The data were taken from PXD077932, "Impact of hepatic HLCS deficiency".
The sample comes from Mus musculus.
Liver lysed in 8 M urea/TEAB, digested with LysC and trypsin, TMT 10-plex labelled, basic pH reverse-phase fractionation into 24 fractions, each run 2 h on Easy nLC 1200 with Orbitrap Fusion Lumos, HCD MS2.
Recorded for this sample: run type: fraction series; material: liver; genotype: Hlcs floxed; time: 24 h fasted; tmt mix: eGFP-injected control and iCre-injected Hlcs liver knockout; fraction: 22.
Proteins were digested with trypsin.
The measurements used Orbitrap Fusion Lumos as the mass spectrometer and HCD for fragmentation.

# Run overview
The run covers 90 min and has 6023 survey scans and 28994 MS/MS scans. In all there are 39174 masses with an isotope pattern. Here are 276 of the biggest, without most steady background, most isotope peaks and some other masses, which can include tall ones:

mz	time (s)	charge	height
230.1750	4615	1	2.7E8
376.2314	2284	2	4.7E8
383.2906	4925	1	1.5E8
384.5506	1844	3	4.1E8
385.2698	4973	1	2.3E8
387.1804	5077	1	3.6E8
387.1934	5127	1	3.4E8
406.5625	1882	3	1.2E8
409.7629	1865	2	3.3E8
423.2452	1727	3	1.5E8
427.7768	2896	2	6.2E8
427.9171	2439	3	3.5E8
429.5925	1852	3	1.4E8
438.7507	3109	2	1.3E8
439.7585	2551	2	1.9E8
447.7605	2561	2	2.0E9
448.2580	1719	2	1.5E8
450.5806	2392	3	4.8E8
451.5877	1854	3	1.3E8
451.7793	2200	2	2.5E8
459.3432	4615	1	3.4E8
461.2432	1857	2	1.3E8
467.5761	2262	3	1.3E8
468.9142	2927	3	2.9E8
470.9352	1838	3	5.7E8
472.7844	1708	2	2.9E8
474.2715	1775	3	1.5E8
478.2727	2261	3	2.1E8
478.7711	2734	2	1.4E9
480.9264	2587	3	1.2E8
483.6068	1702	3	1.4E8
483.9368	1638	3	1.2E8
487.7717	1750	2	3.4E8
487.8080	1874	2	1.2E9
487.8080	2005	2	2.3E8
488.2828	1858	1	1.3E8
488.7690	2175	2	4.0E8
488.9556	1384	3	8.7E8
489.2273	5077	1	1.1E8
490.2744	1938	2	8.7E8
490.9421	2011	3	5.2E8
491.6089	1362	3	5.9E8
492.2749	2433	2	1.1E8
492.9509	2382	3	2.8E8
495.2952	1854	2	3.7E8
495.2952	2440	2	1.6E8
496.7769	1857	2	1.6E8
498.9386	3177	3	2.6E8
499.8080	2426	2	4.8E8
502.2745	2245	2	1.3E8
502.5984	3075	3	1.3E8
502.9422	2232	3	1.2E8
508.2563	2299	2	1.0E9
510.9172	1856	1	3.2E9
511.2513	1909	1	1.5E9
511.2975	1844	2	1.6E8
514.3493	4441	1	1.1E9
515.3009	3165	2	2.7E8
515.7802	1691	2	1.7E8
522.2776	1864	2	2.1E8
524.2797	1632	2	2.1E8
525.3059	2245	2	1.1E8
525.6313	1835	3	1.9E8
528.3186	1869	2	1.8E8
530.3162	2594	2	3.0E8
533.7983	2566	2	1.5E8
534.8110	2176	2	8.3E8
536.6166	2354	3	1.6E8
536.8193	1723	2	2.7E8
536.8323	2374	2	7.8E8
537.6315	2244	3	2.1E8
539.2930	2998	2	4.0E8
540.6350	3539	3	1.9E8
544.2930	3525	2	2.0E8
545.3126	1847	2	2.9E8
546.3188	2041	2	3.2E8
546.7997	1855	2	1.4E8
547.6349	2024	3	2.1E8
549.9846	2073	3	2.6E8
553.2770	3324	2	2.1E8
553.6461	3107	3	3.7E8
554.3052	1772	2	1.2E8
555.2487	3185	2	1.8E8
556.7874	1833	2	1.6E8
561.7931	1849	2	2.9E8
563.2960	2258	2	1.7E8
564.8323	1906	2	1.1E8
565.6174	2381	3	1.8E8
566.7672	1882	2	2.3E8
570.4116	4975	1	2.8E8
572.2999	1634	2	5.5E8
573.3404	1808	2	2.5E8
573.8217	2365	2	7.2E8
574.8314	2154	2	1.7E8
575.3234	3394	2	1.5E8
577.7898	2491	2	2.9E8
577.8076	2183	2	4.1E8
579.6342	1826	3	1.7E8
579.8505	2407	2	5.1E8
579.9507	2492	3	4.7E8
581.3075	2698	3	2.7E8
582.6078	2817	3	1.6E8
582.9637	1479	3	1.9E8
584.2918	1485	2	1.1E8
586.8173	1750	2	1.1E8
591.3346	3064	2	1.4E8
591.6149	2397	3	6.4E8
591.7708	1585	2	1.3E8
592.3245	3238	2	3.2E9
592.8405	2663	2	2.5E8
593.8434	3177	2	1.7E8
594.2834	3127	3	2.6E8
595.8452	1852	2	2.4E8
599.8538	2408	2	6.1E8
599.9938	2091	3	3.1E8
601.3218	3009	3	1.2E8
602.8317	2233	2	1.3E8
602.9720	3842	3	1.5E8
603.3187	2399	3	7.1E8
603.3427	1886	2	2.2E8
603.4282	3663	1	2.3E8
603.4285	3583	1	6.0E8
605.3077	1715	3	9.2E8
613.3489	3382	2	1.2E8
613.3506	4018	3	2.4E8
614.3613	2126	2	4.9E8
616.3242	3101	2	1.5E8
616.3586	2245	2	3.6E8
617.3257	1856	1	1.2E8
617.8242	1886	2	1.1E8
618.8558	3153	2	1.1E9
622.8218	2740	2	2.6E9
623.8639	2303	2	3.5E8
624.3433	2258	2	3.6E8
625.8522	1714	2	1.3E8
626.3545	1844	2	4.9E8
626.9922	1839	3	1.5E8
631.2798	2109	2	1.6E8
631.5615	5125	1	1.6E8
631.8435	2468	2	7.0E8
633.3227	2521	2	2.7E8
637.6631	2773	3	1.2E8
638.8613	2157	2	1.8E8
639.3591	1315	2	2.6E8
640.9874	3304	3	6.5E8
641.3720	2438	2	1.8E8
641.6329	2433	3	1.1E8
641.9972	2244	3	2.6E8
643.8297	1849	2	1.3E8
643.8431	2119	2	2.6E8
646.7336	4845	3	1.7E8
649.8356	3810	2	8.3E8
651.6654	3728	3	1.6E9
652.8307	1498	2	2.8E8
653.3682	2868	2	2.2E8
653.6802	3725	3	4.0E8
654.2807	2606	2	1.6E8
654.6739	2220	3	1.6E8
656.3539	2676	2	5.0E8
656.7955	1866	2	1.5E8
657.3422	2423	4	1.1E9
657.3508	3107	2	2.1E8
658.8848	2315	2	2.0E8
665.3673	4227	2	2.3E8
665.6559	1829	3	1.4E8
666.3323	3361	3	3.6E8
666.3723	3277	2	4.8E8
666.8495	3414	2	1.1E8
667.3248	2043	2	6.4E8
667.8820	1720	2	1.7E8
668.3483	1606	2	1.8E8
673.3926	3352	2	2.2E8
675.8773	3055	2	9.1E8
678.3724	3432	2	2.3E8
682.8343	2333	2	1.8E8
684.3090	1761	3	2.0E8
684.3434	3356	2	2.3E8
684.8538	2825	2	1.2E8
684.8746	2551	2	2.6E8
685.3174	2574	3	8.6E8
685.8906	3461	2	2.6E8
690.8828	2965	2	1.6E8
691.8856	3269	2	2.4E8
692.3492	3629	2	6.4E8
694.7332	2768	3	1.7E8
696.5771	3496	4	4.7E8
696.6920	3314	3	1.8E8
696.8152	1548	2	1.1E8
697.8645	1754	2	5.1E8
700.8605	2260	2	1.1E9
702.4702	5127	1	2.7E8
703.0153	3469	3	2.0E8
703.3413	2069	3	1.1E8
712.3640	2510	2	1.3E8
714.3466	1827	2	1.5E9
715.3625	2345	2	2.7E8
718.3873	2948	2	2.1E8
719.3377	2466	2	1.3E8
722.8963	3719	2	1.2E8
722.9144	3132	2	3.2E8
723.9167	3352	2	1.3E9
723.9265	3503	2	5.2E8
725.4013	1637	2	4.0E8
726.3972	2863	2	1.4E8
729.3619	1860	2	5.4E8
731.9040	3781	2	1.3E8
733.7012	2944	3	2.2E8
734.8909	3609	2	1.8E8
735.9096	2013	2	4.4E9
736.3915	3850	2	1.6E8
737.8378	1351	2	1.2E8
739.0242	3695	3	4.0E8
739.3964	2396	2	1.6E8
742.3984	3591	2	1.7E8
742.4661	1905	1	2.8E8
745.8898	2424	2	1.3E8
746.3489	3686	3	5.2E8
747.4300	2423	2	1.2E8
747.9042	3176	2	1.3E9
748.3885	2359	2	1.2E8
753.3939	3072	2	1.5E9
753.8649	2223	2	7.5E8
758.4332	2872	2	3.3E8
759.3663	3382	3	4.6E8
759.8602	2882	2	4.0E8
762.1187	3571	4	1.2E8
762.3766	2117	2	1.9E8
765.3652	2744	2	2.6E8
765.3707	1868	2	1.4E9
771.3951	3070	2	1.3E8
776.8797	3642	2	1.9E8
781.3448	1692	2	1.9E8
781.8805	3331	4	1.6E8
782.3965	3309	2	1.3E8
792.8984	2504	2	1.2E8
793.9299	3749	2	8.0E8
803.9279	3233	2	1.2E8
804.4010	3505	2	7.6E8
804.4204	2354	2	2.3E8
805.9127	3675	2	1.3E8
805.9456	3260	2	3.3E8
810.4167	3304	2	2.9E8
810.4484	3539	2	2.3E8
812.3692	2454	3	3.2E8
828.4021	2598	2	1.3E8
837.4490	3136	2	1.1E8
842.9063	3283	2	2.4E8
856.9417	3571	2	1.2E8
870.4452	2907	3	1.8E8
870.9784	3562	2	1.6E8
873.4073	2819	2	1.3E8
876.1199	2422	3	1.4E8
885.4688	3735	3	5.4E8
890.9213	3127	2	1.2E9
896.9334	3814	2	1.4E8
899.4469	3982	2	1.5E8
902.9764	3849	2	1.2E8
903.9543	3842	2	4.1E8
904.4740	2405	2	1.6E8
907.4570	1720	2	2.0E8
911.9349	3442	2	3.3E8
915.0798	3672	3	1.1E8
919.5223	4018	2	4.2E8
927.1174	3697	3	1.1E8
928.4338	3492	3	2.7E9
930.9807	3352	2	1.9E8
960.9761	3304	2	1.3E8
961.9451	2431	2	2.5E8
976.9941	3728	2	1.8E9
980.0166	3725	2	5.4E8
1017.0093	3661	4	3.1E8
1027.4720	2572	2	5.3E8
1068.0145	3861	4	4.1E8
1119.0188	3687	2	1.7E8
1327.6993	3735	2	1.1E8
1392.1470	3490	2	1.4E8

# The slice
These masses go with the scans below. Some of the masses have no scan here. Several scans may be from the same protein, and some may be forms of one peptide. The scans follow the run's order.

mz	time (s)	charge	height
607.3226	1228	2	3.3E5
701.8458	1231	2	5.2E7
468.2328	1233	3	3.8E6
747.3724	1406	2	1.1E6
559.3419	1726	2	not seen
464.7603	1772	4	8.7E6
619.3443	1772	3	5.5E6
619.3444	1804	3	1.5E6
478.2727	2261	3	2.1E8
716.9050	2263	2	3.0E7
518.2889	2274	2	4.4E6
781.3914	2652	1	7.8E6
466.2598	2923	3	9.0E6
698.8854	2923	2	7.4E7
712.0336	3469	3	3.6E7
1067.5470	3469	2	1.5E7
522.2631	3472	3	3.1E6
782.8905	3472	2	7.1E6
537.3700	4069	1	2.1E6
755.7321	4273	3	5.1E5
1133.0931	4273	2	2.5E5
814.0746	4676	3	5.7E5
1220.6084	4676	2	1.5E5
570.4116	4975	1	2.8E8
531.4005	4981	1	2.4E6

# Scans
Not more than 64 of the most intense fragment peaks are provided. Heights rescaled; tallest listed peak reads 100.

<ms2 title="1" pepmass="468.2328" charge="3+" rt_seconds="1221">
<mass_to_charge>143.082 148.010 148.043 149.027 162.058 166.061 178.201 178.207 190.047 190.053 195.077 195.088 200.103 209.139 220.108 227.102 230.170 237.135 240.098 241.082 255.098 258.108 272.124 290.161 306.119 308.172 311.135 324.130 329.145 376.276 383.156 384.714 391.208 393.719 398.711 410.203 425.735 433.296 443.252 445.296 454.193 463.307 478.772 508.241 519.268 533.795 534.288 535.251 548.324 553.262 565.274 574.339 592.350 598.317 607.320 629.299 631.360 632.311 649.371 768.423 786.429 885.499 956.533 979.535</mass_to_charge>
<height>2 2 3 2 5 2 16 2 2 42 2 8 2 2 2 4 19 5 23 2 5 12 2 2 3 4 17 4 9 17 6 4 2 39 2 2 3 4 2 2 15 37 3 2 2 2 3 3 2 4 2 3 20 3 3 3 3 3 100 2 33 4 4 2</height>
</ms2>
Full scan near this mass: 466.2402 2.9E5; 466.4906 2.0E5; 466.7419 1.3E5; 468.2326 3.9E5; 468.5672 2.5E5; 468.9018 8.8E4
Fragment matches: y1 +K[TMT6plex] = 376.276, y2 +S = 463.307, y3 +E = 592.350, y4 +G = 649.371, y5 +H = 786.429, y5^2 = 393.719, y6 +V = 885.499, y6^2 = 443.252, y7 +A = 956.533, y7^2 = 478.772, y9^2 +EQ = 607.320, b1 +[Acetyl]-M[Oxidation] = 190.053, y2-18 = 445.296, y3-18 = 574.339, y4-18 = 631.360, y5-18 = 768.423, y5-18^2 = 384.714, y8-18^2 = 533.795, y8-17^2 = 534.288, y9-18^2 = 598.317, b2-64 = 255.098, b3-64 = 383.156, b4-64 = 454.193, b5-64 = 553.262, a1 = 162.058, internal HG = 195.088, internal QA = 200.103, internal VH-28 = 209.139, internal VH = 237.135, internal EQ-18 = 240.098, internal EQ = 258.108, internal HGE-18 = 306.119, internal AVH = 308.172, internal EQA-18 = 311.135, internal HGE = 324.130, internal EQA = 329.145, tag ion = 230.170
ID: [Acetyl]-M[Oxidation]EQAVHGESK[TMT6plex]
Confidence in the match: near certain

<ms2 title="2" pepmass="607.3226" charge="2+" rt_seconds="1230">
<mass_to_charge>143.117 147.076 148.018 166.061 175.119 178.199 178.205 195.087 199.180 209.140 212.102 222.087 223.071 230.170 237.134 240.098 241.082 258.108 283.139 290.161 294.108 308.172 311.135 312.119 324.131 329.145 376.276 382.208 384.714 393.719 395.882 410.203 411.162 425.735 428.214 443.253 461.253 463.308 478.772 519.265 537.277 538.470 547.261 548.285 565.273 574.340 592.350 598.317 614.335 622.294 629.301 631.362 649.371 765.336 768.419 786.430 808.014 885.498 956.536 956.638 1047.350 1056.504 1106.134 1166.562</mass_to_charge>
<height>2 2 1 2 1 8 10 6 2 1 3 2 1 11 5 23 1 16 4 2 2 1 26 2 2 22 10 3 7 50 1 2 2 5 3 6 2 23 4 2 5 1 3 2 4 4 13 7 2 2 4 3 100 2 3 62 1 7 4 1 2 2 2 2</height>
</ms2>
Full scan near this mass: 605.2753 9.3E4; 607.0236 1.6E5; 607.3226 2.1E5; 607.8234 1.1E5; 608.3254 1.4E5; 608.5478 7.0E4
Against scan 1, the neutral mass is about 189.05 Da lighter. Shared peaks include that scan's y3, y4, y5, y5^2, y6, y6^2, y7 and y7^2.
Fragment matches: y1 +K[TMT6plex] = 376.276, y2 +S = 463.308, y3 +E = 592.350, y4 +G = 649.371, y5 +H = 786.430, y5^2 = 393.719, y6 +V = 885.498, y6^2 = 443.253, y7 +A = 956.536, y7^2 = 478.772, b2 +EQ = 258.108, b3 +A = 329.145, b4 +V = 428.214, b5 +H = 565.273, b5^2 = 283.139, b6 +G = 622.294, y3-18 = 574.340, y4-18 = 631.362, y5-18 = 768.419, y5-18^2 = 384.714, b2-18 = 240.098, b2-17 = 241.082, b3-18 = 311.135, b3-17 = 312.119, b4-18 = 410.203, b5-18 = 547.261, a5 = 537.277, parent-18^2 = 598.317, internal HG = 195.087, internal VH-28 = 209.140, internal VH = 237.134, internal AVH = 308.172, internal HGE = 324.131, internal HGES = 411.162, tag ion = 230.170
ID: EQAVHGESK[TMT6plex]
Confidence in the match: near certain

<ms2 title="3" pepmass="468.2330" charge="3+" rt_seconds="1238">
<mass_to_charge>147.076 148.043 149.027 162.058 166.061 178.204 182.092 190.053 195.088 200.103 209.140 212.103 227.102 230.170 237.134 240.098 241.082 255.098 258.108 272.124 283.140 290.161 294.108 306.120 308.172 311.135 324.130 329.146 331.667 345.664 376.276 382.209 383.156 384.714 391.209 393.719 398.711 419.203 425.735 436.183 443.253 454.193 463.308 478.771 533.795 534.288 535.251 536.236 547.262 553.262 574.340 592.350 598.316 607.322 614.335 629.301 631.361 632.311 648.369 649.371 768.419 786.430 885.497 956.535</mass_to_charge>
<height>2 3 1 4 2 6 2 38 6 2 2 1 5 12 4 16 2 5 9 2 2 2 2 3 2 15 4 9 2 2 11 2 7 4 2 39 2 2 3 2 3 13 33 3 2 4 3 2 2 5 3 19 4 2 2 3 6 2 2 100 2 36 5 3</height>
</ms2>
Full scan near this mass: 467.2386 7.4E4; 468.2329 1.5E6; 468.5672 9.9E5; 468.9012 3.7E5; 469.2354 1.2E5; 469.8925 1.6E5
The same precursor as scan 1 and at about the same time. Recurring here: scan 1's y4, y5, y5^2, y6, y6^2, y7, y7^2 and y9^2.
Fragment matches: y1 +K[TMT6plex] = 376.276, y2 +S = 463.308, y3 +E = 592.350, y4 +G = 649.371, y5 +H = 786.430, y5^2 = 393.719, y6 +V = 885.497, y6^2 = 443.253, y7 +A = 956.535, y7^2 = 478.771, y9^2 +EQ = 607.322, b1 +[Acetyl]-M[Oxidation] = 190.053, y3-18 = 574.340, y4-18 = 631.361, y5-18 = 768.419, y5-18^2 = 384.714, y8-18^2 = 533.795, y8-17^2 = 534.288, y9-18^2 = 598.316, b2-64 = 255.098, b3-64 = 383.156, b4-64 = 454.193, b5-64 = 553.262, a1 = 162.058, internal HG = 195.088, internal QA = 200.103, internal VH-28 = 209.140, internal VH = 237.134, internal EQ-18 = 240.098, internal EQ = 258.108, internal HGE-18 = 306.120, internal AVH = 308.172, internal EQA-18 = 311.135, internal HGE = 324.130, internal EQA = 329.146, tag ion = 230.170
ID: [Acetyl]-M[Oxidation]EQAVHGESK[TMT6plex]
Confidence in the match: near certain

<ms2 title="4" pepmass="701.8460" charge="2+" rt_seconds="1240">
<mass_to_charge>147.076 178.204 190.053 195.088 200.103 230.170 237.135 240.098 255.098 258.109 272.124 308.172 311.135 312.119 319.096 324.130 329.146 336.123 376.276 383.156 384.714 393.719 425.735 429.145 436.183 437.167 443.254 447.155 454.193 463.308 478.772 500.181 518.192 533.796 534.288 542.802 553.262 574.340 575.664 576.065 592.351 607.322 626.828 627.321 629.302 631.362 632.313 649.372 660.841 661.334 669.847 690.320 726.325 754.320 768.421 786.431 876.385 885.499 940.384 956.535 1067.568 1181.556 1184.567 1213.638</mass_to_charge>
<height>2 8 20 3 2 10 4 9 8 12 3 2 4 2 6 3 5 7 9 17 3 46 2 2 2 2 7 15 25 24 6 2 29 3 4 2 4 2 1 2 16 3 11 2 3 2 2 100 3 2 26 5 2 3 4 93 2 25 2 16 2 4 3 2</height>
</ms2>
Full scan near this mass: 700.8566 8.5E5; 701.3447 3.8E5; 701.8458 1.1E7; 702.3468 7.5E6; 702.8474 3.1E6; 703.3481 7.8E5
The same neutral mass as scan 3, at another charge and at about the same time. Recurring here: scan 3's y4, y5, y5^2, y6, y6^2, y7, y7^2 and y9^2.
Fragment matches: y1 +K[TMT6plex] = 376.276, y2 +S = 463.308, y3 +E = 592.351, y4 +G = 649.372, y5 +H = 786.431, y5^2 = 393.719, y6 +V = 885.499, y6^2 = 443.254, y7 +A = 956.535, y7^2 = 478.772, y8^2 +Q = 542.802, y9 +E = 1213.638, y9^2 = 607.322, b1 +[Acetyl]-M[Oxidation] = 190.053, b2 +E = 319.096, b3 +Q = 447.155, b4 +A = 518.192, b6 +VH = 754.320, b8 +GE = 940.384, y3-18 = 574.340, y4-18 = 631.362, y5-18 = 768.421, y5-18^2 = 384.714, y8-17 = 1067.568, y8-18^2 = 533.796, y8-17^2 = 534.288, b2-64 = 255.098, b3-64 = 383.156, b3-18 = 429.145, b4-64 = 454.193, b4-18 = 500.181, b5-64 = 553.262, b6-64 = 690.320, b8-64 = 876.385, a6 = 726.325, parent-64^2 = 669.847, internal HG = 195.088, internal QA = 200.103, internal VH = 237.135, internal EQ-18 = 240.098, internal EQ = 258.109, internal AVH = 308.172, internal EQA-18 = 311.135, internal HGE = 324.130, internal EQA = 329.146, tag ion = 230.170
ID: [Acetyl]-M[Oxidation]EQAVHGESK[TMT6plex]
Confidence in the match: near certain

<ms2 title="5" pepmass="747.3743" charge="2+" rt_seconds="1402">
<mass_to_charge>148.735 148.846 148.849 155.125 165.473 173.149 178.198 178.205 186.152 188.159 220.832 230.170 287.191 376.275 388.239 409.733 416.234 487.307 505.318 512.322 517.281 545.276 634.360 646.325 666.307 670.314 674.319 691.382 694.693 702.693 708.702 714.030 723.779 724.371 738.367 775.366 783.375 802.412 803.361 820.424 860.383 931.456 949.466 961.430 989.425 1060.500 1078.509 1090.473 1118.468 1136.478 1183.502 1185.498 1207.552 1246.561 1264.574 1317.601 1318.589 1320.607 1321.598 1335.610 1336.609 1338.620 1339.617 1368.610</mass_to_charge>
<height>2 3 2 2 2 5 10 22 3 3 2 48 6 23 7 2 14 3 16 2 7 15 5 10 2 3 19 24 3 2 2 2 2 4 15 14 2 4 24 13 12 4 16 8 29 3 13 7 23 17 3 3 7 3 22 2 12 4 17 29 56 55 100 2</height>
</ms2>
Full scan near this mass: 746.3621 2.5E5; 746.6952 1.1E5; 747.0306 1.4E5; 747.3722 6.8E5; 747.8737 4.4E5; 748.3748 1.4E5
Fragment matches: y1 +K[TMT6plex] = 376.275, y2 +E = 505.318, y3 +E = 634.360, y4 +G = 691.382, y5 +E = 820.424, y6 +E = 949.466, y7 +E = 1078.509, y8 +E = 1207.552, b1 +[TMT6plex]-G = 287.191, b2 +E = 416.234, b3 +E = 545.276, b4 +E = 674.319, b5 +E = 803.361, b6 +G = 860.383, b7 +E = 989.425, b8 +E = 1118.468, y2-18 = 487.307, y5-18 = 802.412, y6-18 = 931.456, y7-18 = 1060.500, a2 = 388.239, a3 = 517.281, a4 = 646.325, a5 = 775.366, a7 = 961.430, a8 = 1090.473, parent-18^2 = 738.367, tag ion = 230.170
ID: [TMT6plex]-GEEEEGEEK[TMT6plex]
Confidence in the match: near certain

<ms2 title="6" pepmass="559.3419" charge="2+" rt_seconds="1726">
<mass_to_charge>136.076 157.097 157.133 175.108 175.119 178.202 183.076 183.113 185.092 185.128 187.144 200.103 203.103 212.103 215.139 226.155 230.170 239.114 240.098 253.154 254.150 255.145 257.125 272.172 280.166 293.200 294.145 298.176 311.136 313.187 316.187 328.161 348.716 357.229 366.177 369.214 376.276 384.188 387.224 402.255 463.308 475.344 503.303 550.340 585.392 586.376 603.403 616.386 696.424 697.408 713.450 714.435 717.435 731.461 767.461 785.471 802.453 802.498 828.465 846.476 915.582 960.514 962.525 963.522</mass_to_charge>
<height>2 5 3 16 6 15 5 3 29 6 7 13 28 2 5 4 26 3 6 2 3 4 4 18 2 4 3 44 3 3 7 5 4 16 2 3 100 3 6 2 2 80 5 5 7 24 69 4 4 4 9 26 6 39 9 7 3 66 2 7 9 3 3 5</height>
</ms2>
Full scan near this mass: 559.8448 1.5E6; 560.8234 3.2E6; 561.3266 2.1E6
Fragment matches: y1 +K[TMT6plex] = 376.276, y2 +V = 475.344, y3 +Q = 603.403, y4 +Q = 731.461, y5 +A = 802.498, y6 +I = 915.582, b2 +TT = 203.103, b3 +I = 316.187, b4 +A = 387.224, y3-18 = 585.392, y3-17 = 586.376, y4-18 = 713.450, y4-17 = 714.435, y5-17 = 785.471, b2-18 = 185.092, b3-18 = 298.176, b4-18 = 369.214, a2 = 175.108, parent-18^2 = 550.340, internal IA-28 = 157.133, internal IA = 185.128, internal TI-28 = 187.144, internal AQ = 200.103, internal TI = 215.139, internal QQ = 257.125, internal IAQ = 313.187, internal AQQ = 328.161, tag ion = 230.170
ID: TTIAQQVK[TMT6plex]
Confidence in the match: near certain

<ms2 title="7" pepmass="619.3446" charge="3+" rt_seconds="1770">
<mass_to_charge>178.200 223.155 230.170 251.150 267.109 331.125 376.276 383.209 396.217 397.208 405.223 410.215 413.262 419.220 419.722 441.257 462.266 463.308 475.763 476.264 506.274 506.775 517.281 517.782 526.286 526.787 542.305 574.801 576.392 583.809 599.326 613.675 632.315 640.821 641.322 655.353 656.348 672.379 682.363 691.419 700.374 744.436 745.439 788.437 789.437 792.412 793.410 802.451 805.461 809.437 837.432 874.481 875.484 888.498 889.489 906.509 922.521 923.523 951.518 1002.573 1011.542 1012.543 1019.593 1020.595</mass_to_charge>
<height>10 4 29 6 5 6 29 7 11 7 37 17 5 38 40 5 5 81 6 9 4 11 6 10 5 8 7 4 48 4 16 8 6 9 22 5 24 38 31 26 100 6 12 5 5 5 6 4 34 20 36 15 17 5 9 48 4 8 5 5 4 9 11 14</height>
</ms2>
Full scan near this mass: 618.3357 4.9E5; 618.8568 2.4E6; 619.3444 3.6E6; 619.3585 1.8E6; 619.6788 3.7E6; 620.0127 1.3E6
Fragment matches: y1 +K[TMT6plex] = 376.276, y2 +S = 463.308, y3 +I = 576.392, y4 +D = 691.419, y5 +N = 805.461, y6 +T = 906.509, y7 +L = 1019.593, b4 = 441.257, b5 +T = 542.305, b6 +G = 599.326, b7 +T = 700.374, b8 +H = 837.432, b8^2 = 419.220, b9^2 +L = 475.763, b10^2 +T = 526.286, b12^2 +ND = 640.821, y2-18^2 = 223.155, y5-17 = 788.437, y6-18 = 888.498, y6-17 = 889.489, y7-17 = 1002.573, b7-18 = 682.363, b8-18^2 = 410.215, b10-18^2 = 517.281, a4 = 413.262, a7 = 672.379, a8 = 809.437, parent-17^3 = 613.675, internal HL = 251.150, internal TND = 331.125, tag ion = 230.170, b8^2 isotope = 419.722, y7 isotope = 1020.595
ID: RGQVTGTHLTNDISK[TMT6plex]
Confidence in the match: near certain

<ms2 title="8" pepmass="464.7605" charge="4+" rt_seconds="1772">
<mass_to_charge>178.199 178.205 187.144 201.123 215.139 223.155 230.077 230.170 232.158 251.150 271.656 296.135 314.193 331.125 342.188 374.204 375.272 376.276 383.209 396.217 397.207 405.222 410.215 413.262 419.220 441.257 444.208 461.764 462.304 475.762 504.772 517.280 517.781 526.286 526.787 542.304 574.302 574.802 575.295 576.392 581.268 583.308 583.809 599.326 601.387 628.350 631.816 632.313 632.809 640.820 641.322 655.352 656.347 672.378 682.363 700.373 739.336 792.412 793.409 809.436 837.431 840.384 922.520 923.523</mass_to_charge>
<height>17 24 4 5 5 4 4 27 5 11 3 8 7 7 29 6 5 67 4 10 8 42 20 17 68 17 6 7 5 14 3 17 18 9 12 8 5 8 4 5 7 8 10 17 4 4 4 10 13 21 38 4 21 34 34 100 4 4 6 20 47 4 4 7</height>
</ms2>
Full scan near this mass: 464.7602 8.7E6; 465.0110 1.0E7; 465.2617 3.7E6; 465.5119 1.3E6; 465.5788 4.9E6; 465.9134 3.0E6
Same neutral mass as scan 7, at another charge and at about the same time. The peaks in common include scan 7's b7, b8, b8^2, b9^2, b10^2, b12^2, y1 and y3.
Fragment matches: y1 +K[TMT6plex] = 376.276, y2^2 +S = 232.158, y3 +I = 576.392, b3 +RGQ = 342.188, b4 +V = 441.257, b5 +T = 542.304, b5^2 = 271.656, b6 +G = 599.326, b7 +T = 700.373, b8 +H = 837.431, b8^2 = 419.220, b9^2 +L = 475.762, b10^2 +T = 526.286, b11^2 +N = 583.308, b12^2 +D = 640.820, y2-18^2 = 223.155, b7-18 = 682.363, b8-18^2 = 410.215, b10-18^2 = 517.280, b11-18^2 = 574.302, b12-18^2 = 631.816, b12-17^2 = 632.313, a3 = 314.193, a4 = 413.262, a7 = 672.378, a8 = 809.436, internal LT-28 = 187.144, internal VT = 201.123, internal LT = 215.139, internal ND = 230.077, internal HL = 251.150, internal GTH = 296.135, internal TND = 331.125, internal LTND = 444.208, tag ion = 230.170, b10-18^2 isotope = 517.781, b10^2 isotope = 526.787, b11^2 isotope = 583.809, b12-17^2 isotope = 632.809
ID: RGQVTGTHLTNDISK[TMT6plex]
Confidence in the match: near certain

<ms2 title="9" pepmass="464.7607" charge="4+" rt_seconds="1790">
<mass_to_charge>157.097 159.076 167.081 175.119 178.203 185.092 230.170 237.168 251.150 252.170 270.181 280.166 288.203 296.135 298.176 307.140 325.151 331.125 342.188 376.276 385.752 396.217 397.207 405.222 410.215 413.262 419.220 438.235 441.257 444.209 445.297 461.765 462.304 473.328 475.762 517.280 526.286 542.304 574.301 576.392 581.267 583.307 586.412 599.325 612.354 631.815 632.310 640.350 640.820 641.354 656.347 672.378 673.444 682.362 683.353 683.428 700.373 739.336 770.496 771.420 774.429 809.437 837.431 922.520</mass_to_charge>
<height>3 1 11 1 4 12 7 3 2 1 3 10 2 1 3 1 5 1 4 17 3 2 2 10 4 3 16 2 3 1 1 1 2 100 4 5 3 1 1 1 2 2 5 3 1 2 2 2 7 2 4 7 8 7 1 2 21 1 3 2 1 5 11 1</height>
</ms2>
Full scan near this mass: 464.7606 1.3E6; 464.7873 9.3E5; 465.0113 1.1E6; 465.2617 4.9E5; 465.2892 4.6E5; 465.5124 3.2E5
The same precursor as scan 8 and at about the same time. The peaks in common include that scan's b8, b8^2, b9^2, b10^2, b11^2, b12^2, y1 and y3.
Fragment matches: y1 +K[TMT6plex] = 376.276, y3 +IS = 576.392, b3 +RGQ = 342.188, b4 +V = 441.257, b5 +T = 542.304, b6 +G = 599.325, b7 +T = 700.373, b8 +H = 837.431, b8^2 = 419.220, b9^2 +L = 475.762, b10^2 +T = 526.286, b11^2 +N = 583.307, b12^2 +D = 640.820, y2-18 = 445.297, b7-18 = 682.362, b7-17 = 683.353, b8-18^2 = 410.215, b10-18^2 = 517.280, b11-18^2 = 574.301, b12-18^2 = 631.815, b12-17^2 = 632.310, a4 = 413.262, a7 = 672.378, a8 = 809.437, internal GTH = 296.135, internal TND = 331.125, internal LTND = 444.209, tag ion = 230.170
ID: RGQVTGTHLTNDISK[TMT6plex]
Confidence in the match: near certain

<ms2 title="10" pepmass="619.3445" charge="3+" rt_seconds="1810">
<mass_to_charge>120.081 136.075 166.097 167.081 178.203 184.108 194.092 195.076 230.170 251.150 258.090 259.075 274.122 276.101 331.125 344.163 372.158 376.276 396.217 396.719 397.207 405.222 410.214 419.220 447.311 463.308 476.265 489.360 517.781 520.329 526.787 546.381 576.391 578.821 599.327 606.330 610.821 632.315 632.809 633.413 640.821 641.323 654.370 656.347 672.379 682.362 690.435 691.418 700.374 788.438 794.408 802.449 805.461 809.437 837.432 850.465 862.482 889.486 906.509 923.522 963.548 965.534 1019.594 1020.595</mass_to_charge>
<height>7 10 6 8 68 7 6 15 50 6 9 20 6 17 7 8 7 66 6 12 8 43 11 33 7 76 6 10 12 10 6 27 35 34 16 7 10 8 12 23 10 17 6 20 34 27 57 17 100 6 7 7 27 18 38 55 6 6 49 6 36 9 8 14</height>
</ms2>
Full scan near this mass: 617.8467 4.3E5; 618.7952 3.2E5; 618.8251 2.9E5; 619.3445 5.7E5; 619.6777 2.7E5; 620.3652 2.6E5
Same precursor as scan 7. The peaks in common include scan 7's b12^2, y1, y2, y3, y4, y5, y6 and y7.
Fragment matches: y1 +K[TMT6plex] = 376.276, y2 +S = 463.308, y3 +I = 576.391, y4 +D = 691.418, y5 +N = 805.461, y6 +T = 906.509, y7 +L = 1019.594, y14^2 = 850.465, b6 = 599.327, b7 +T = 700.374, b8 +H = 837.432, b8^2 = 419.220, b12^2 = 640.821, y5-17 = 788.438, y6-17 = 889.486, b7-18 = 682.362, b8-18^2 = 410.214, a7 = 672.379, a8 = 809.437, internal HL = 251.150, internal TND = 331.125, tag ion = 230.170
ID: RGQVTGTHLTNDISK[TMT6plex]
Confidence in the match: near certain

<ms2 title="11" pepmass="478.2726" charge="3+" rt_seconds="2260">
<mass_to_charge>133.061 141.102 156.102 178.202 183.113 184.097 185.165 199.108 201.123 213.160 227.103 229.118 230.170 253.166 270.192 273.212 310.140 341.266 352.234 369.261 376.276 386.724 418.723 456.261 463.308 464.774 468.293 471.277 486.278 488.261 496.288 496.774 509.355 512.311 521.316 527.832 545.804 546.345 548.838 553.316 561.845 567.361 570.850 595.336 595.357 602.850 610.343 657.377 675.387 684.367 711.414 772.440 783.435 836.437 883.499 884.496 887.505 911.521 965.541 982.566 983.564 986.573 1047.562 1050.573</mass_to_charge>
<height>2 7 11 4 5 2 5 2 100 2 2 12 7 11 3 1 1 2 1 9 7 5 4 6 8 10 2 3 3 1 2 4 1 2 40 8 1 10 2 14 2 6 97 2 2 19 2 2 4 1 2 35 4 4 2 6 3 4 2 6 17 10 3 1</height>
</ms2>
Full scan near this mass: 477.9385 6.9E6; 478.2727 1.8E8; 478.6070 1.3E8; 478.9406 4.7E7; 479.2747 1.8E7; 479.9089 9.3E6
Fragment matches: y1 +K[TMT6plex] = 376.276, y2 +S = 463.308, y3 +M[Oxidation] = 610.343, y5 +PE = 836.437, y5^2 = 418.723, y6^2 +R = 496.774, y7^2 +L = 553.316, y8^2 +V = 602.850, b2 +DI = 229.118, y3-64 = 546.345, y4-64 = 675.387, y5-64 = 772.440, y5-64^2 = 386.724, y6-64^2 = 464.774, y6-17^2 = 488.261, y7-64^2 = 521.316, y8-64^2 = 570.850, a2 = 201.123, internal VLR = 369.261, internal LRPE = 496.288, tag ion = 230.170
ID: DIVLRPEM[Oxidation]SK[TMT6plex]
Confidence in the match: near certain

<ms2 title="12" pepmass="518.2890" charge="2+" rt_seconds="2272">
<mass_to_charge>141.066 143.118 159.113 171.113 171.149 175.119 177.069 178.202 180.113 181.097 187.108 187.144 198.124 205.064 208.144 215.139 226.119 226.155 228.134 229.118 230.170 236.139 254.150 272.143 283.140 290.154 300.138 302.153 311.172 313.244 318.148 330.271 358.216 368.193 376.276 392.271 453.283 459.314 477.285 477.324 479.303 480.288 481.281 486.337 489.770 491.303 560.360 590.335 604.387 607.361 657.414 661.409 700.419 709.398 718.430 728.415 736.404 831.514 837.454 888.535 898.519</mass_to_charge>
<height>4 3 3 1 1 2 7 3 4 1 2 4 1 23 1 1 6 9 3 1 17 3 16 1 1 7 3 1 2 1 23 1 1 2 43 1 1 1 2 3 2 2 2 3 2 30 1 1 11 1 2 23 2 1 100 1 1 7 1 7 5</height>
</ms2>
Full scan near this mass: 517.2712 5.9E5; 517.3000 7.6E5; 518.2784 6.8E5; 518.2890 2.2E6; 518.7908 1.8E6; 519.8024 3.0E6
Fragment matches: y1 +K[TMT6plex] = 376.276, y2 +D = 491.303, y3 +L = 604.387, y4 +G = 661.409, y5 +G = 718.430, y6 +I = 831.514, y7 +G = 888.535, b2 +M[Oxidation]G = 205.064, b3 +I = 318.148, y5-18 = 700.419, b2-64 = 141.066, b3-64 = 254.150, b3-18 = 300.138, b4-64 = 311.172, b5-64 = 368.193, b6-64 = 481.281, a2 = 177.069, a3 = 290.154, internal GI-28 = 143.118, internal GI = 171.113, internal GIG = 228.134, internal LD = 229.118, tag ion = 230.170
ID: M[Oxidation]GIGGLDK[TMT6plex]
Confidence in the match: near certain

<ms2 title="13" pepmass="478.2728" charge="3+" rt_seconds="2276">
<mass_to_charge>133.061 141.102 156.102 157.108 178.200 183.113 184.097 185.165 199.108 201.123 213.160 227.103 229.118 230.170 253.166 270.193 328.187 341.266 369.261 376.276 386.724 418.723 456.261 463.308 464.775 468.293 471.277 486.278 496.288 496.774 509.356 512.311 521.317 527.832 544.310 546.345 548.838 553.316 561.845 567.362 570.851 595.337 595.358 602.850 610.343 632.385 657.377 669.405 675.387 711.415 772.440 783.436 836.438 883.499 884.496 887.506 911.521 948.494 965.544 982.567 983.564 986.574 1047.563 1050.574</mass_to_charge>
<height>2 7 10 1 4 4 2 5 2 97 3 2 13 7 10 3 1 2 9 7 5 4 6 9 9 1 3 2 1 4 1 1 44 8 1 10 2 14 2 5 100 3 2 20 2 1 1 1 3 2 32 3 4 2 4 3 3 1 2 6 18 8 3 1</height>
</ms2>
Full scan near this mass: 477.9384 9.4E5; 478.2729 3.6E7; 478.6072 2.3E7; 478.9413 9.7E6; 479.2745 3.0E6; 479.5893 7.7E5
Same precursor as scan 11 and at about the same time. Shared peaks include that scan's y1, y2, y3, y5, y5^2, y6^2, y7^2 and y8^2.
Fragment matches: y1 +K[TMT6plex] = 376.276, y2 +S = 463.308, y3 +M[Oxidation] = 610.343, y5 +PE = 836.438, y5^2 = 418.723, y6^2 +R = 496.774, y7^2 +L = 553.316, y8^2 +V = 602.850, b2 +DI = 229.118, b3 +V = 328.187, y3-64 = 546.345, y4-64 = 675.387, y5-64 = 772.440, y5-64^2 = 386.724, y6-64^2 = 464.775, y7-64^2 = 521.317, y7-18^2 = 544.310, y8-64^2 = 570.851, a2 = 201.123, internal VLR = 369.261, internal LRPE = 496.288, tag ion = 230.170
ID: DIVLRPEM[Oxidation]SK[TMT6plex]
Confidence in the match: near certain

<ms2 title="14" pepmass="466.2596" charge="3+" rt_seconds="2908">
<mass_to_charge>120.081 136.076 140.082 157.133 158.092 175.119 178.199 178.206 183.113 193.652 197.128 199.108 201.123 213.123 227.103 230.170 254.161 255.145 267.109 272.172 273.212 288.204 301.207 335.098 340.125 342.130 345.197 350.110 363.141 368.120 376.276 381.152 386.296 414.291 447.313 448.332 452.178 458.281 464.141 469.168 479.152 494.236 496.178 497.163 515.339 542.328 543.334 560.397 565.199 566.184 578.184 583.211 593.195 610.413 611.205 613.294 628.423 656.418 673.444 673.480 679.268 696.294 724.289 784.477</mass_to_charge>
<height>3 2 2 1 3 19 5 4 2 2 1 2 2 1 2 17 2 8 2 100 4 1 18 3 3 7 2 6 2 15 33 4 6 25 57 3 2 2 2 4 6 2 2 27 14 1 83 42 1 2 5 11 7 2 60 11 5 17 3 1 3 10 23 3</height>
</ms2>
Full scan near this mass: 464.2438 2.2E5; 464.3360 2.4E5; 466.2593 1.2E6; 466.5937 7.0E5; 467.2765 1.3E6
Fragment matches: y1 +R = 175.119, y2 +P = 272.172, y5 +PED = 613.294, b1 +[TMT6plex]-A = 301.207, b2 +I = 414.291, b3 +E = 543.334, b4 +L = 656.418, b5 +Q = 784.477, y1-17 = 158.092, y2-18 = 254.161, y2-17 = 255.145, a1 = 273.212, a2 = 386.296, a3 = 515.339, a4 = 628.423, internal PE-28 = 199.108, internal PE = 227.103, internal PED = 342.130, tag ion = 230.170
ID: [TMT6plex]-AIELQPEDPR
Confidence in the match: near certain

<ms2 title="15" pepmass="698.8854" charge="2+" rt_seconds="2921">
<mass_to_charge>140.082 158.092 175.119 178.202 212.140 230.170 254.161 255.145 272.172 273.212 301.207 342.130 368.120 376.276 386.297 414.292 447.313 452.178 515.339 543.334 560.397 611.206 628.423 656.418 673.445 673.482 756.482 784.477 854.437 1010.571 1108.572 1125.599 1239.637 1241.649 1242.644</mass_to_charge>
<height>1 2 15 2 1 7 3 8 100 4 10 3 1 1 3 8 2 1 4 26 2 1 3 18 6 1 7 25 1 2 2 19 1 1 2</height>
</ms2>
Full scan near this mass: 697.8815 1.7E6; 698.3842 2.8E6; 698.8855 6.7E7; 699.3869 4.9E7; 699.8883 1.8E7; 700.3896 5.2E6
The same neutral mass as scan 14, at another charge and at about the same time. Shared peaks include that scan's b1, b2, b3, b4, b5, y1 and y2.
Fragment matches: y1 +R = 175.119, y2 +P = 272.172, y7 = 854.437, b1 +[TMT6plex]-A = 301.207, b2 +I = 414.292, b3 +E = 543.334, b4 +L = 656.418, b5 +Q = 784.477, b7 +PE = 1010.571, b8 +D = 1125.599, y1-17 = 158.092, y2-18 = 254.161, y2-17 = 255.145, b8-17 = 1108.572, a1 = 273.212, a2 = 386.297, a3 = 515.339, a4 = 628.423, a5 = 756.482, internal PED = 342.130, tag ion = 230.170
ID: [TMT6plex]-AIELQPEDPR
Confidence in the match: near certain

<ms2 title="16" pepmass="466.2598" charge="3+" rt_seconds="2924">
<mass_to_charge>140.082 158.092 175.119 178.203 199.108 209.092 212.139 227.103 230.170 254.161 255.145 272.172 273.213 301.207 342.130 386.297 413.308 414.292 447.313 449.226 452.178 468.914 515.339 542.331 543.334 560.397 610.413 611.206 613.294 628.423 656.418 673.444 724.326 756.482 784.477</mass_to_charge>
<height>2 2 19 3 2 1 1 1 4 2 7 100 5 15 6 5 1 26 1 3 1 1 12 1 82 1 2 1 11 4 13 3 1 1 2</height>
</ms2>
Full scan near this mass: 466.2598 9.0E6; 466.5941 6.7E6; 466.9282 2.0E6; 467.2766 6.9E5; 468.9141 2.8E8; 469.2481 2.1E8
The same precursor as scan 14 and at about the same time. Shared peaks include that scan's b1, b2, b3, b4, b5, y1, y2 and y5.
Fragment matches: y1 +R = 175.119, y2 +P = 272.172, y5 +PED = 613.294, b1 +[TMT6plex]-A = 301.207, b2 +I = 414.292, b3 +E = 543.334, b4 +L = 656.418, b5 +Q = 784.477, y1-17 = 158.092, y2-18 = 254.161, y2-17 = 255.145, y6-17 = 724.326, a1 = 273.213, a2 = 386.297, a3 = 515.339, a4 = 628.423, a5 = 756.482, internal PE-28 = 199.108, internal PE-18 = 209.092, internal PE = 227.103, internal PED = 342.130, tag ion = 230.170
ID: [TMT6plex]-AIELQPEDPR
Confidence in the match: near certain

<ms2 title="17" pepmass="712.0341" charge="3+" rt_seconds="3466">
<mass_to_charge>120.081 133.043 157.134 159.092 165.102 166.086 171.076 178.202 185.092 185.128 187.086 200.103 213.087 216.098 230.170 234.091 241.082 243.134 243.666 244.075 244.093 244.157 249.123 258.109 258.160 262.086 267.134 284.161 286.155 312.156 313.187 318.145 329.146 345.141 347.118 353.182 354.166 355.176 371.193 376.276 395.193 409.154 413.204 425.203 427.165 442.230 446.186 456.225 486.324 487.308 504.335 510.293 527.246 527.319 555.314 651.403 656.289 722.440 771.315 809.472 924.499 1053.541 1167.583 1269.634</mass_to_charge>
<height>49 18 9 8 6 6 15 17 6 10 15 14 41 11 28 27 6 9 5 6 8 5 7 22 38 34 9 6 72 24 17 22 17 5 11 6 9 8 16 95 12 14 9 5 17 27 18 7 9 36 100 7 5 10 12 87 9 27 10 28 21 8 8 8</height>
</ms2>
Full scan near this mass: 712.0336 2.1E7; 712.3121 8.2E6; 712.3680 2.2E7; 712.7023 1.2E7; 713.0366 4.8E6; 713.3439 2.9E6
Fragment matches: y1 +K[TMT6plex] = 376.276, y2 +Q = 504.335, y3 +F = 651.403, y4 +A = 722.440, y5 +S = 809.472, y6 +D = 924.499, y7 +E = 1053.541, y8 +N = 1167.583, b2 +LA = 185.128, b3 +Q = 313.187, b4 +E = 442.230, b5 +L = 555.314, y2-18 = 486.324, y2-17 = 487.308, y2-17^2 = 244.157, b4-17 = 425.203, a2 = 157.134, a5 = 527.319, internal PD-28 = 185.092, internal AQ = 200.103, internal PD = 213.087, internal TN = 216.098, internal EL = 243.134, internal NE = 244.093, internal QE = 258.109, internal PDV = 312.156, internal AQE = 329.146, internal TNE = 345.141, internal QEL-18 = 353.182, internal QEL = 371.193, internal PDVT = 413.204, internal PDVTN = 527.246, internal PDVTNE = 656.289, imm. F = 120.081, tag ion = 230.170
ID: LAQELPDVTNEDSAFQK[TMT6plex]
Confidence in the match: near certain

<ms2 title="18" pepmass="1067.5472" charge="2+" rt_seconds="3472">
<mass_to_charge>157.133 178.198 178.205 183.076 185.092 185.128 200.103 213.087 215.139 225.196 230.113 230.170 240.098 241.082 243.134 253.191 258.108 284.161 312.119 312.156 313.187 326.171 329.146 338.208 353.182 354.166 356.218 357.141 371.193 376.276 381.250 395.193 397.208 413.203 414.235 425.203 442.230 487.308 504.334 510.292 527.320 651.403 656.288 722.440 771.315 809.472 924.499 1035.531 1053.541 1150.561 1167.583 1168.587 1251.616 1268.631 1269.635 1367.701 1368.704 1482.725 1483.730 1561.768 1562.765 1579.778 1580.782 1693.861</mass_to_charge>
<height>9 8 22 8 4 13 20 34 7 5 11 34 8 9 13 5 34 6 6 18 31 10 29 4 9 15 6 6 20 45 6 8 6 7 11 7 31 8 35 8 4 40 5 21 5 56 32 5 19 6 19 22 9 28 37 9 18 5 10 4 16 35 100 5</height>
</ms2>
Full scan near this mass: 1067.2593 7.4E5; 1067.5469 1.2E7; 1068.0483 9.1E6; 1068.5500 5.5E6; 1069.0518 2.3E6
The same neutral mass as scan 17, in a different charge state and at about the same time. Recurring here: scan 17's y1, y2, y3, y4, y5, y6, y7 and y8.
Fragment matches: y1 +K[TMT6plex] = 376.276, y2 +Q = 504.334, y3 +F = 651.403, y4 +A = 722.440, y5 +S = 809.472, y6 +D = 924.499, y7 +E = 1053.541, y8 +N = 1167.583, y9 +T = 1268.631, y10 +V = 1367.701, y11 +D = 1482.725, y12 +P = 1579.778, b2 +LA = 185.128, b3 +Q = 313.187, b4 +E = 442.230, y2-17 = 487.308, y7-18 = 1035.531, y8-17 = 1150.561, y9-17 = 1251.616, y12-18 = 1561.768, y12-17 = 1562.765, b4-17 = 425.203, a2 = 157.133, a4 = 414.235, internal PD-28 = 185.092, internal AQ = 200.103, internal PD = 213.087, internal EL-28 = 215.139, internal QE-28 = 230.113, internal QE-18 = 240.098, internal EL = 243.134, internal QE = 258.108, internal PDV = 312.156, internal LPD = 326.171, internal AQE = 329.146, internal QEL-18 = 353.182, internal QEL = 371.193, internal PDVT = 413.203, internal PDVTNE = 656.288, tag ion = 230.170, y8 isotope = 1168.587, y9 isotope = 1269.635
ID: LAQELPDVTNEDSAFQK[TMT6plex]
Confidence in the match: near certain

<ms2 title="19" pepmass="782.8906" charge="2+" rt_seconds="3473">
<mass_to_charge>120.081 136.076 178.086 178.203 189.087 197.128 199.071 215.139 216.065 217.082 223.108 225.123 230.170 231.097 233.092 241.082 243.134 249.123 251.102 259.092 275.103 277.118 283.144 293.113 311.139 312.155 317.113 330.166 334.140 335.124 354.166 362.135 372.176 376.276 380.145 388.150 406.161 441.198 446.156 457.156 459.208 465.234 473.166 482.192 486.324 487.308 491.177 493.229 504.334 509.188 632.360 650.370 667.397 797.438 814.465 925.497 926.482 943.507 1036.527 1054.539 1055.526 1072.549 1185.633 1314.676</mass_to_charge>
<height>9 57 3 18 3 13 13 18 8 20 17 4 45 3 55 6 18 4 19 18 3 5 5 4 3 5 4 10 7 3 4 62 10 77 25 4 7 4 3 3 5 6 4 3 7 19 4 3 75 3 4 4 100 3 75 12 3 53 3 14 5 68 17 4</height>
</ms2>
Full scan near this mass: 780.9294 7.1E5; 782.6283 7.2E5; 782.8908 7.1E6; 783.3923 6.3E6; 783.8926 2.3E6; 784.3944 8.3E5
Fragment matches: y1 +K[TMT6plex] = 376.276, y2 +Q = 504.334, y3 +Y = 667.397, y4 +F = 814.465, y5 +E = 943.507, y6 +E = 1072.549, y7 +I = 1185.633, y8 +E = 1314.676, b2 +YS = 251.102, b3 +E = 380.145, b4 +I = 493.229, y2-18 = 486.324, y2-17 = 487.308, y3-17 = 650.370, y4-17 = 797.438, y5-18 = 925.497, y5-17 = 926.482, y6-18 = 1054.539, y6-17 = 1055.526, b2-18 = 233.092, b3-18 = 362.135, a2 = 223.108, a4 = 465.234, internal SE-28 = 189.087, internal SE-18 = 199.071, internal EI-28 = 215.139, internal SE = 217.082, internal EI-18 = 225.123, internal EE-28 = 231.097, internal EE-18 = 241.082, internal EI = 243.134, internal EF-28 = 249.123, internal EE = 259.092, internal EF = 277.118, internal FY-28 = 283.144, internal FY = 311.139, internal SEI-18 = 312.155, internal SEI = 330.166, internal EIE-18 = 354.166, internal EIE = 372.176, internal EEF-18 = 388.150, internal EEF = 406.161, internal SEIE = 459.208, imm. F = 120.081, imm. Y = 136.076, tag ion = 230.170
ID: YSEIEEFYQK[TMT6plex]
Confidence in the match: near certain

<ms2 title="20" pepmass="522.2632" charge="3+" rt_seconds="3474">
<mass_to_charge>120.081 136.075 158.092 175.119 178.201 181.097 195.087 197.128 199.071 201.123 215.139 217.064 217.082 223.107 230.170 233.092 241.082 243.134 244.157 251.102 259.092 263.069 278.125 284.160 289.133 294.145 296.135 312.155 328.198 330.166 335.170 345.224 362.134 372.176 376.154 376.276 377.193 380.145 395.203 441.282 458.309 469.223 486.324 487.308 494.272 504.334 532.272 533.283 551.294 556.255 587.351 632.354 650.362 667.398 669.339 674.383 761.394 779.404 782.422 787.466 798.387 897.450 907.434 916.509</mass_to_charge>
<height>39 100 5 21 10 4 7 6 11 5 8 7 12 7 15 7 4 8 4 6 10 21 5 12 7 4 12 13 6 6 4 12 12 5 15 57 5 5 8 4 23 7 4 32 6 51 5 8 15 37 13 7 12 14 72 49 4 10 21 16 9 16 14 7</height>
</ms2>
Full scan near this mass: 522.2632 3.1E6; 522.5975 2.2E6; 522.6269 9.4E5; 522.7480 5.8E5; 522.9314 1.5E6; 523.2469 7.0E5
Same neutral mass as scan 19, at another charge and at about the same time. Shared peaks include scan 19's b2, b3, y1, y2 and y3.
Fragment matches: y1 +K[TMT6plex] = 376.276, y2 +Q = 504.334, y3 +Y = 667.398, b2 +YS = 251.102, b3 +E = 380.145, y2-18 = 486.324, y2-17 = 487.308, y2-17^2 = 244.157, b2-18 = 233.092, b3-18 = 362.134, a2 = 223.107, internal SEI-18 = 312.155, internal SEI = 330.166, internal EIE = 372.176, imm. F = 120.081, imm. Y = 136.075, tag ion = 230.170
ID: YSEIEEFYQK[TMT6plex]
Confidence in the match: near certain

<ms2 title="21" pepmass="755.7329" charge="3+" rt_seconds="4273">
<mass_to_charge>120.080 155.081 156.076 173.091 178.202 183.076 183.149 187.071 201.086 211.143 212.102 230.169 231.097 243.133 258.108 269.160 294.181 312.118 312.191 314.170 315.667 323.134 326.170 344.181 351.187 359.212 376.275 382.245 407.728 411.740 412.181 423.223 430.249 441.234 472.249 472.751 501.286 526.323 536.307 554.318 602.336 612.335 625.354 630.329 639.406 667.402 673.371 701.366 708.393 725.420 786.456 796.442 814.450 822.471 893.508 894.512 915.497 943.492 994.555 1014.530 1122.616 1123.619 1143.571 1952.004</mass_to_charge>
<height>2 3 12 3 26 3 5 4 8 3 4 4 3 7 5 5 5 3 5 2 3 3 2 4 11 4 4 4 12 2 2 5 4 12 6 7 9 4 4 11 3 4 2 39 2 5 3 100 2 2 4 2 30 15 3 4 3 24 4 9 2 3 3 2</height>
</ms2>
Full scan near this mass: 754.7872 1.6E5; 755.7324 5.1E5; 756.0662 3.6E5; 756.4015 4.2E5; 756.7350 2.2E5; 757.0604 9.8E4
Fragment matches: y1 +H = 156.076, y2 +L = 269.160, y3 +L = 382.245, y5 +TE = 612.335, y6 +L = 725.420, y7 +P = 822.471, y7^2 = 411.740, y8 +A = 893.508, y9 +T = 994.555, y11 +GA = 1122.616, b1 +[TMT6plex]-E = 359.212, b2 +A = 430.249, b3 +A = 501.286, b4 +E = 630.329, b5 +A = 701.366, b6 +I = 814.450, b7 +E = 943.492, b8 +A = 1014.530, b9 +E = 1143.571, b6-18 = 796.442, a4 = 602.336, a5 = 673.371, a6 = 786.456, a7 = 915.497, internal AT-18 = 155.081, internal AT = 173.091, internal AE-18 = 183.076, internal PL-28 = 183.149, internal EG = 187.071, internal AE = 201.086, internal PL = 211.143, internal TE = 231.097, internal IE = 243.133, internal AEG = 258.108, internal PLT-18 = 294.181, internal PLT = 312.191, internal EAI = 314.170, internal LTE-18 = 326.170, internal LTE = 344.181, internal PLTE = 441.234, internal PLTEL = 554.318, internal PLTELL = 667.402, tag ion = 230.169, y8 isotope = 894.512
ID: [TMT6plex]-EAAEAIEAEGATAPLTELLH
Confidence in the match: near certain

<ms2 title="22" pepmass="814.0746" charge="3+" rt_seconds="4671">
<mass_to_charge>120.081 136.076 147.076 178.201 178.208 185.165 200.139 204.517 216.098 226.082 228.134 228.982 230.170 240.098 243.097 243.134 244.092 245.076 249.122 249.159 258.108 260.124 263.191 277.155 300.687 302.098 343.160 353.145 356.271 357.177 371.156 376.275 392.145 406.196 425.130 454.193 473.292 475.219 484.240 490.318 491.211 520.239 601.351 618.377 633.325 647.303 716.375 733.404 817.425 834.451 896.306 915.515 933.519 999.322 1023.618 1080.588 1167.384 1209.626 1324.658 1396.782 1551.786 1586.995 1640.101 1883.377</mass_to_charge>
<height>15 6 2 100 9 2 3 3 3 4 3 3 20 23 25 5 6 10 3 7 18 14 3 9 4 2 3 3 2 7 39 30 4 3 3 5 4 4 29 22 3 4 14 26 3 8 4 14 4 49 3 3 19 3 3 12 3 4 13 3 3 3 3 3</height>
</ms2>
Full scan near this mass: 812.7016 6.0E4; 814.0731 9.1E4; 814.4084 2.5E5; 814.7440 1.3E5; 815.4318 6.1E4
Fragment matches: y1 +K[TMT6plex] = 376.275, y2 +N = 490.318, y3 +Q = 618.377, y4 +D = 733.404, y5 +T = 834.451, y6 +V = 933.519, y7 +F = 1080.588, y8 +E = 1209.626, y9 +D = 1324.658, y11 +NI = 1551.786, b2 +[Acetyl]-AE = 243.097, b3 +Q = 371.156, b4 +L = 484.240, b5 +Y = 647.303, y2-17 = 473.292, y3-17 = 601.351, y4-17 = 716.375, y5-17 = 817.425, y6-18 = 915.515, b3-18 = 353.145, a3 = 343.160, internal NI-28 = 200.139, internal EN-28 = 216.098, internal EN-18 = 226.082, internal NI = 228.134, internal EQ-18 = 240.098, internal LE = 243.134, internal EN = 244.092, internal DE = 245.076, internal LY-28 = 249.159, internal EQ = 258.108, internal LY = 277.155, internal LEN = 357.177, internal DEF = 392.145, internal YLE = 406.196, internal DEFV = 491.211, internal YLEN = 520.239, imm. F = 120.081, imm. Y = 136.076, tag ion = 230.170
ID: [Acetyl]-AEQLYLENIDEFVTDQNK[TMT6plex]
Confidence in the match: near certain

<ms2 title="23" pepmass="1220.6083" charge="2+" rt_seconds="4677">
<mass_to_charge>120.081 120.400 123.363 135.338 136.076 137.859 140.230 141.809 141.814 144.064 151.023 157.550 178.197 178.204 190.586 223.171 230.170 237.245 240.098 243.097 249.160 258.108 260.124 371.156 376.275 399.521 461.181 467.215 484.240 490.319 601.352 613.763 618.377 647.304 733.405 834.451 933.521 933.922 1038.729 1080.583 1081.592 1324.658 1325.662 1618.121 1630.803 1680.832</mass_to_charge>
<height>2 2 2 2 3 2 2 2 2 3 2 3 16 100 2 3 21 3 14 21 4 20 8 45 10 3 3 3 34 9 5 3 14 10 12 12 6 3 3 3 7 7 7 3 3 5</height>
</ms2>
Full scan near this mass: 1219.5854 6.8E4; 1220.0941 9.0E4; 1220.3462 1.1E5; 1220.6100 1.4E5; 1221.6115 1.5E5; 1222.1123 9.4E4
Same neutral mass as scan 22, in a different charge state and at about the same time. The peaks in common include scan 22's y1, y2, y3, y4, y5, y6, y7 and y9.
Fragment matches: y1 +K[TMT6plex] = 376.275, y2 +N = 490.319, y3 +Q = 618.377, y4 +D = 733.405, y5 +T = 834.451, y6 +V = 933.521, y7 +F = 1080.583, y9 +DE = 1324.658, y12 +ENI = 1680.832, b2 +[Acetyl]-AE = 243.097, b3 +Q = 371.156, b4 +L = 484.240, b5 +Y = 647.304, y3-17 = 601.352, b4-17 = 467.215, internal EQ-18 = 240.098, internal EQ = 258.108, imm. F = 120.081, imm. Y = 136.076, tag ion = 230.170, y9 isotope = 1325.662
ID: [Acetyl]-AEQLYLENIDEFVTDQNK[TMT6plex]
Confidence in the match: near certain

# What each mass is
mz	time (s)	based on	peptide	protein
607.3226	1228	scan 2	EQAVHGESK[TMT6plex]	Nsdhl
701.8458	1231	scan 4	[Acetyl]-M[Oxidation]EQAVHGESK[TMT6plex]	Nsdhl
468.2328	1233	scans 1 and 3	[Acetyl]-M[Oxidation]EQAVHGESK[TMT6plex]	Nsdhl
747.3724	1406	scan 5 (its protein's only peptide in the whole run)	[TMT6plex]-GEEEEGEEK[TMT6plex]	Znf771 (rests on one peptide)
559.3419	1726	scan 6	TTIAQQVK[TMT6plex]	Nsf
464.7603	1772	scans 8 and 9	RGQVTGTHLTNDISK[TMT6plex]	Nsdhl
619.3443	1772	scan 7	RGQVTGTHLTNDISK[TMT6plex]	Nsdhl
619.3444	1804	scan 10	RGQVTGTHLTNDISK[TMT6plex]	Nsdhl
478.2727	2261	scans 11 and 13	DIVLRPEM[Oxidation]SK[TMT6plex]	Ephx2
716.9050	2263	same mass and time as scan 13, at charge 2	DIVLRPEM[Oxidation]SK[TMT6plex]	Ephx2
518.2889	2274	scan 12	M[Oxidation]GIGGLDK[TMT6plex]	Nsf
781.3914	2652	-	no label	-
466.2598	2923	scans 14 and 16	[TMT6plex]-AIELQPEDPR	Rmdn3
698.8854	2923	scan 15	[TMT6plex]-AIELQPEDPR	Rmdn3
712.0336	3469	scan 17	LAQELPDVTNEDSAFQK[TMT6plex]	Rmdn3
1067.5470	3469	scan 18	LAQELPDVTNEDSAFQK[TMT6plex]	Rmdn3
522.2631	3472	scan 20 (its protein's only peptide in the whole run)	YSEIEEFYQK[TMT6plex]	Hs1bp3 (rests on one peptide)
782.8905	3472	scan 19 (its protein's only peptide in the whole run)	YSEIEEFYQK[TMT6plex]	Hs1bp3 (rests on one peptide)
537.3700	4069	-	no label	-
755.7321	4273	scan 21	[TMT6plex]-EAAEAIEAEGATAPLTELLH	Ctnnb1
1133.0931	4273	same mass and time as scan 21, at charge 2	[TMT6plex]-EAAEAIEAEGATAPLTELLH	Ctnnb1
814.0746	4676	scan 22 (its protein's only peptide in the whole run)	[Acetyl]-AEQLYLENIDEFVTDQNK[TMT6plex]	Pold3 (rests on one peptide)
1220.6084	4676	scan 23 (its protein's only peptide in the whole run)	[Acetyl]-AEQLYLENIDEFVTDQNK[TMT6plex]	Pold3 (rests on one peptide)
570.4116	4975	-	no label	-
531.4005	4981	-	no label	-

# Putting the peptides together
- Scans 1, 2, 3, 4, 7, 8, 9 and 10: 3 peptides of Sterol-4-alpha-carboxylate 3-dehydrogenase, decarboxylating (Nsdhl, Q9R1J0). These scans cover residues 1-25 of its 362 residues.
- Scans 6 and 12: 2 peptides of Vesicle-fusing ATPase (Nsf, P46460). These scans cover residues 218-225 and 692-699 of its 744 residues.
- Scans 14, 15, 16, 17 and 18: 2 peptides of Regulator of microtubule dynamics protein 3 (Rmdn3, Q3UJU9). These scans cover residues 356-365 and 444-460 of its 470 residues.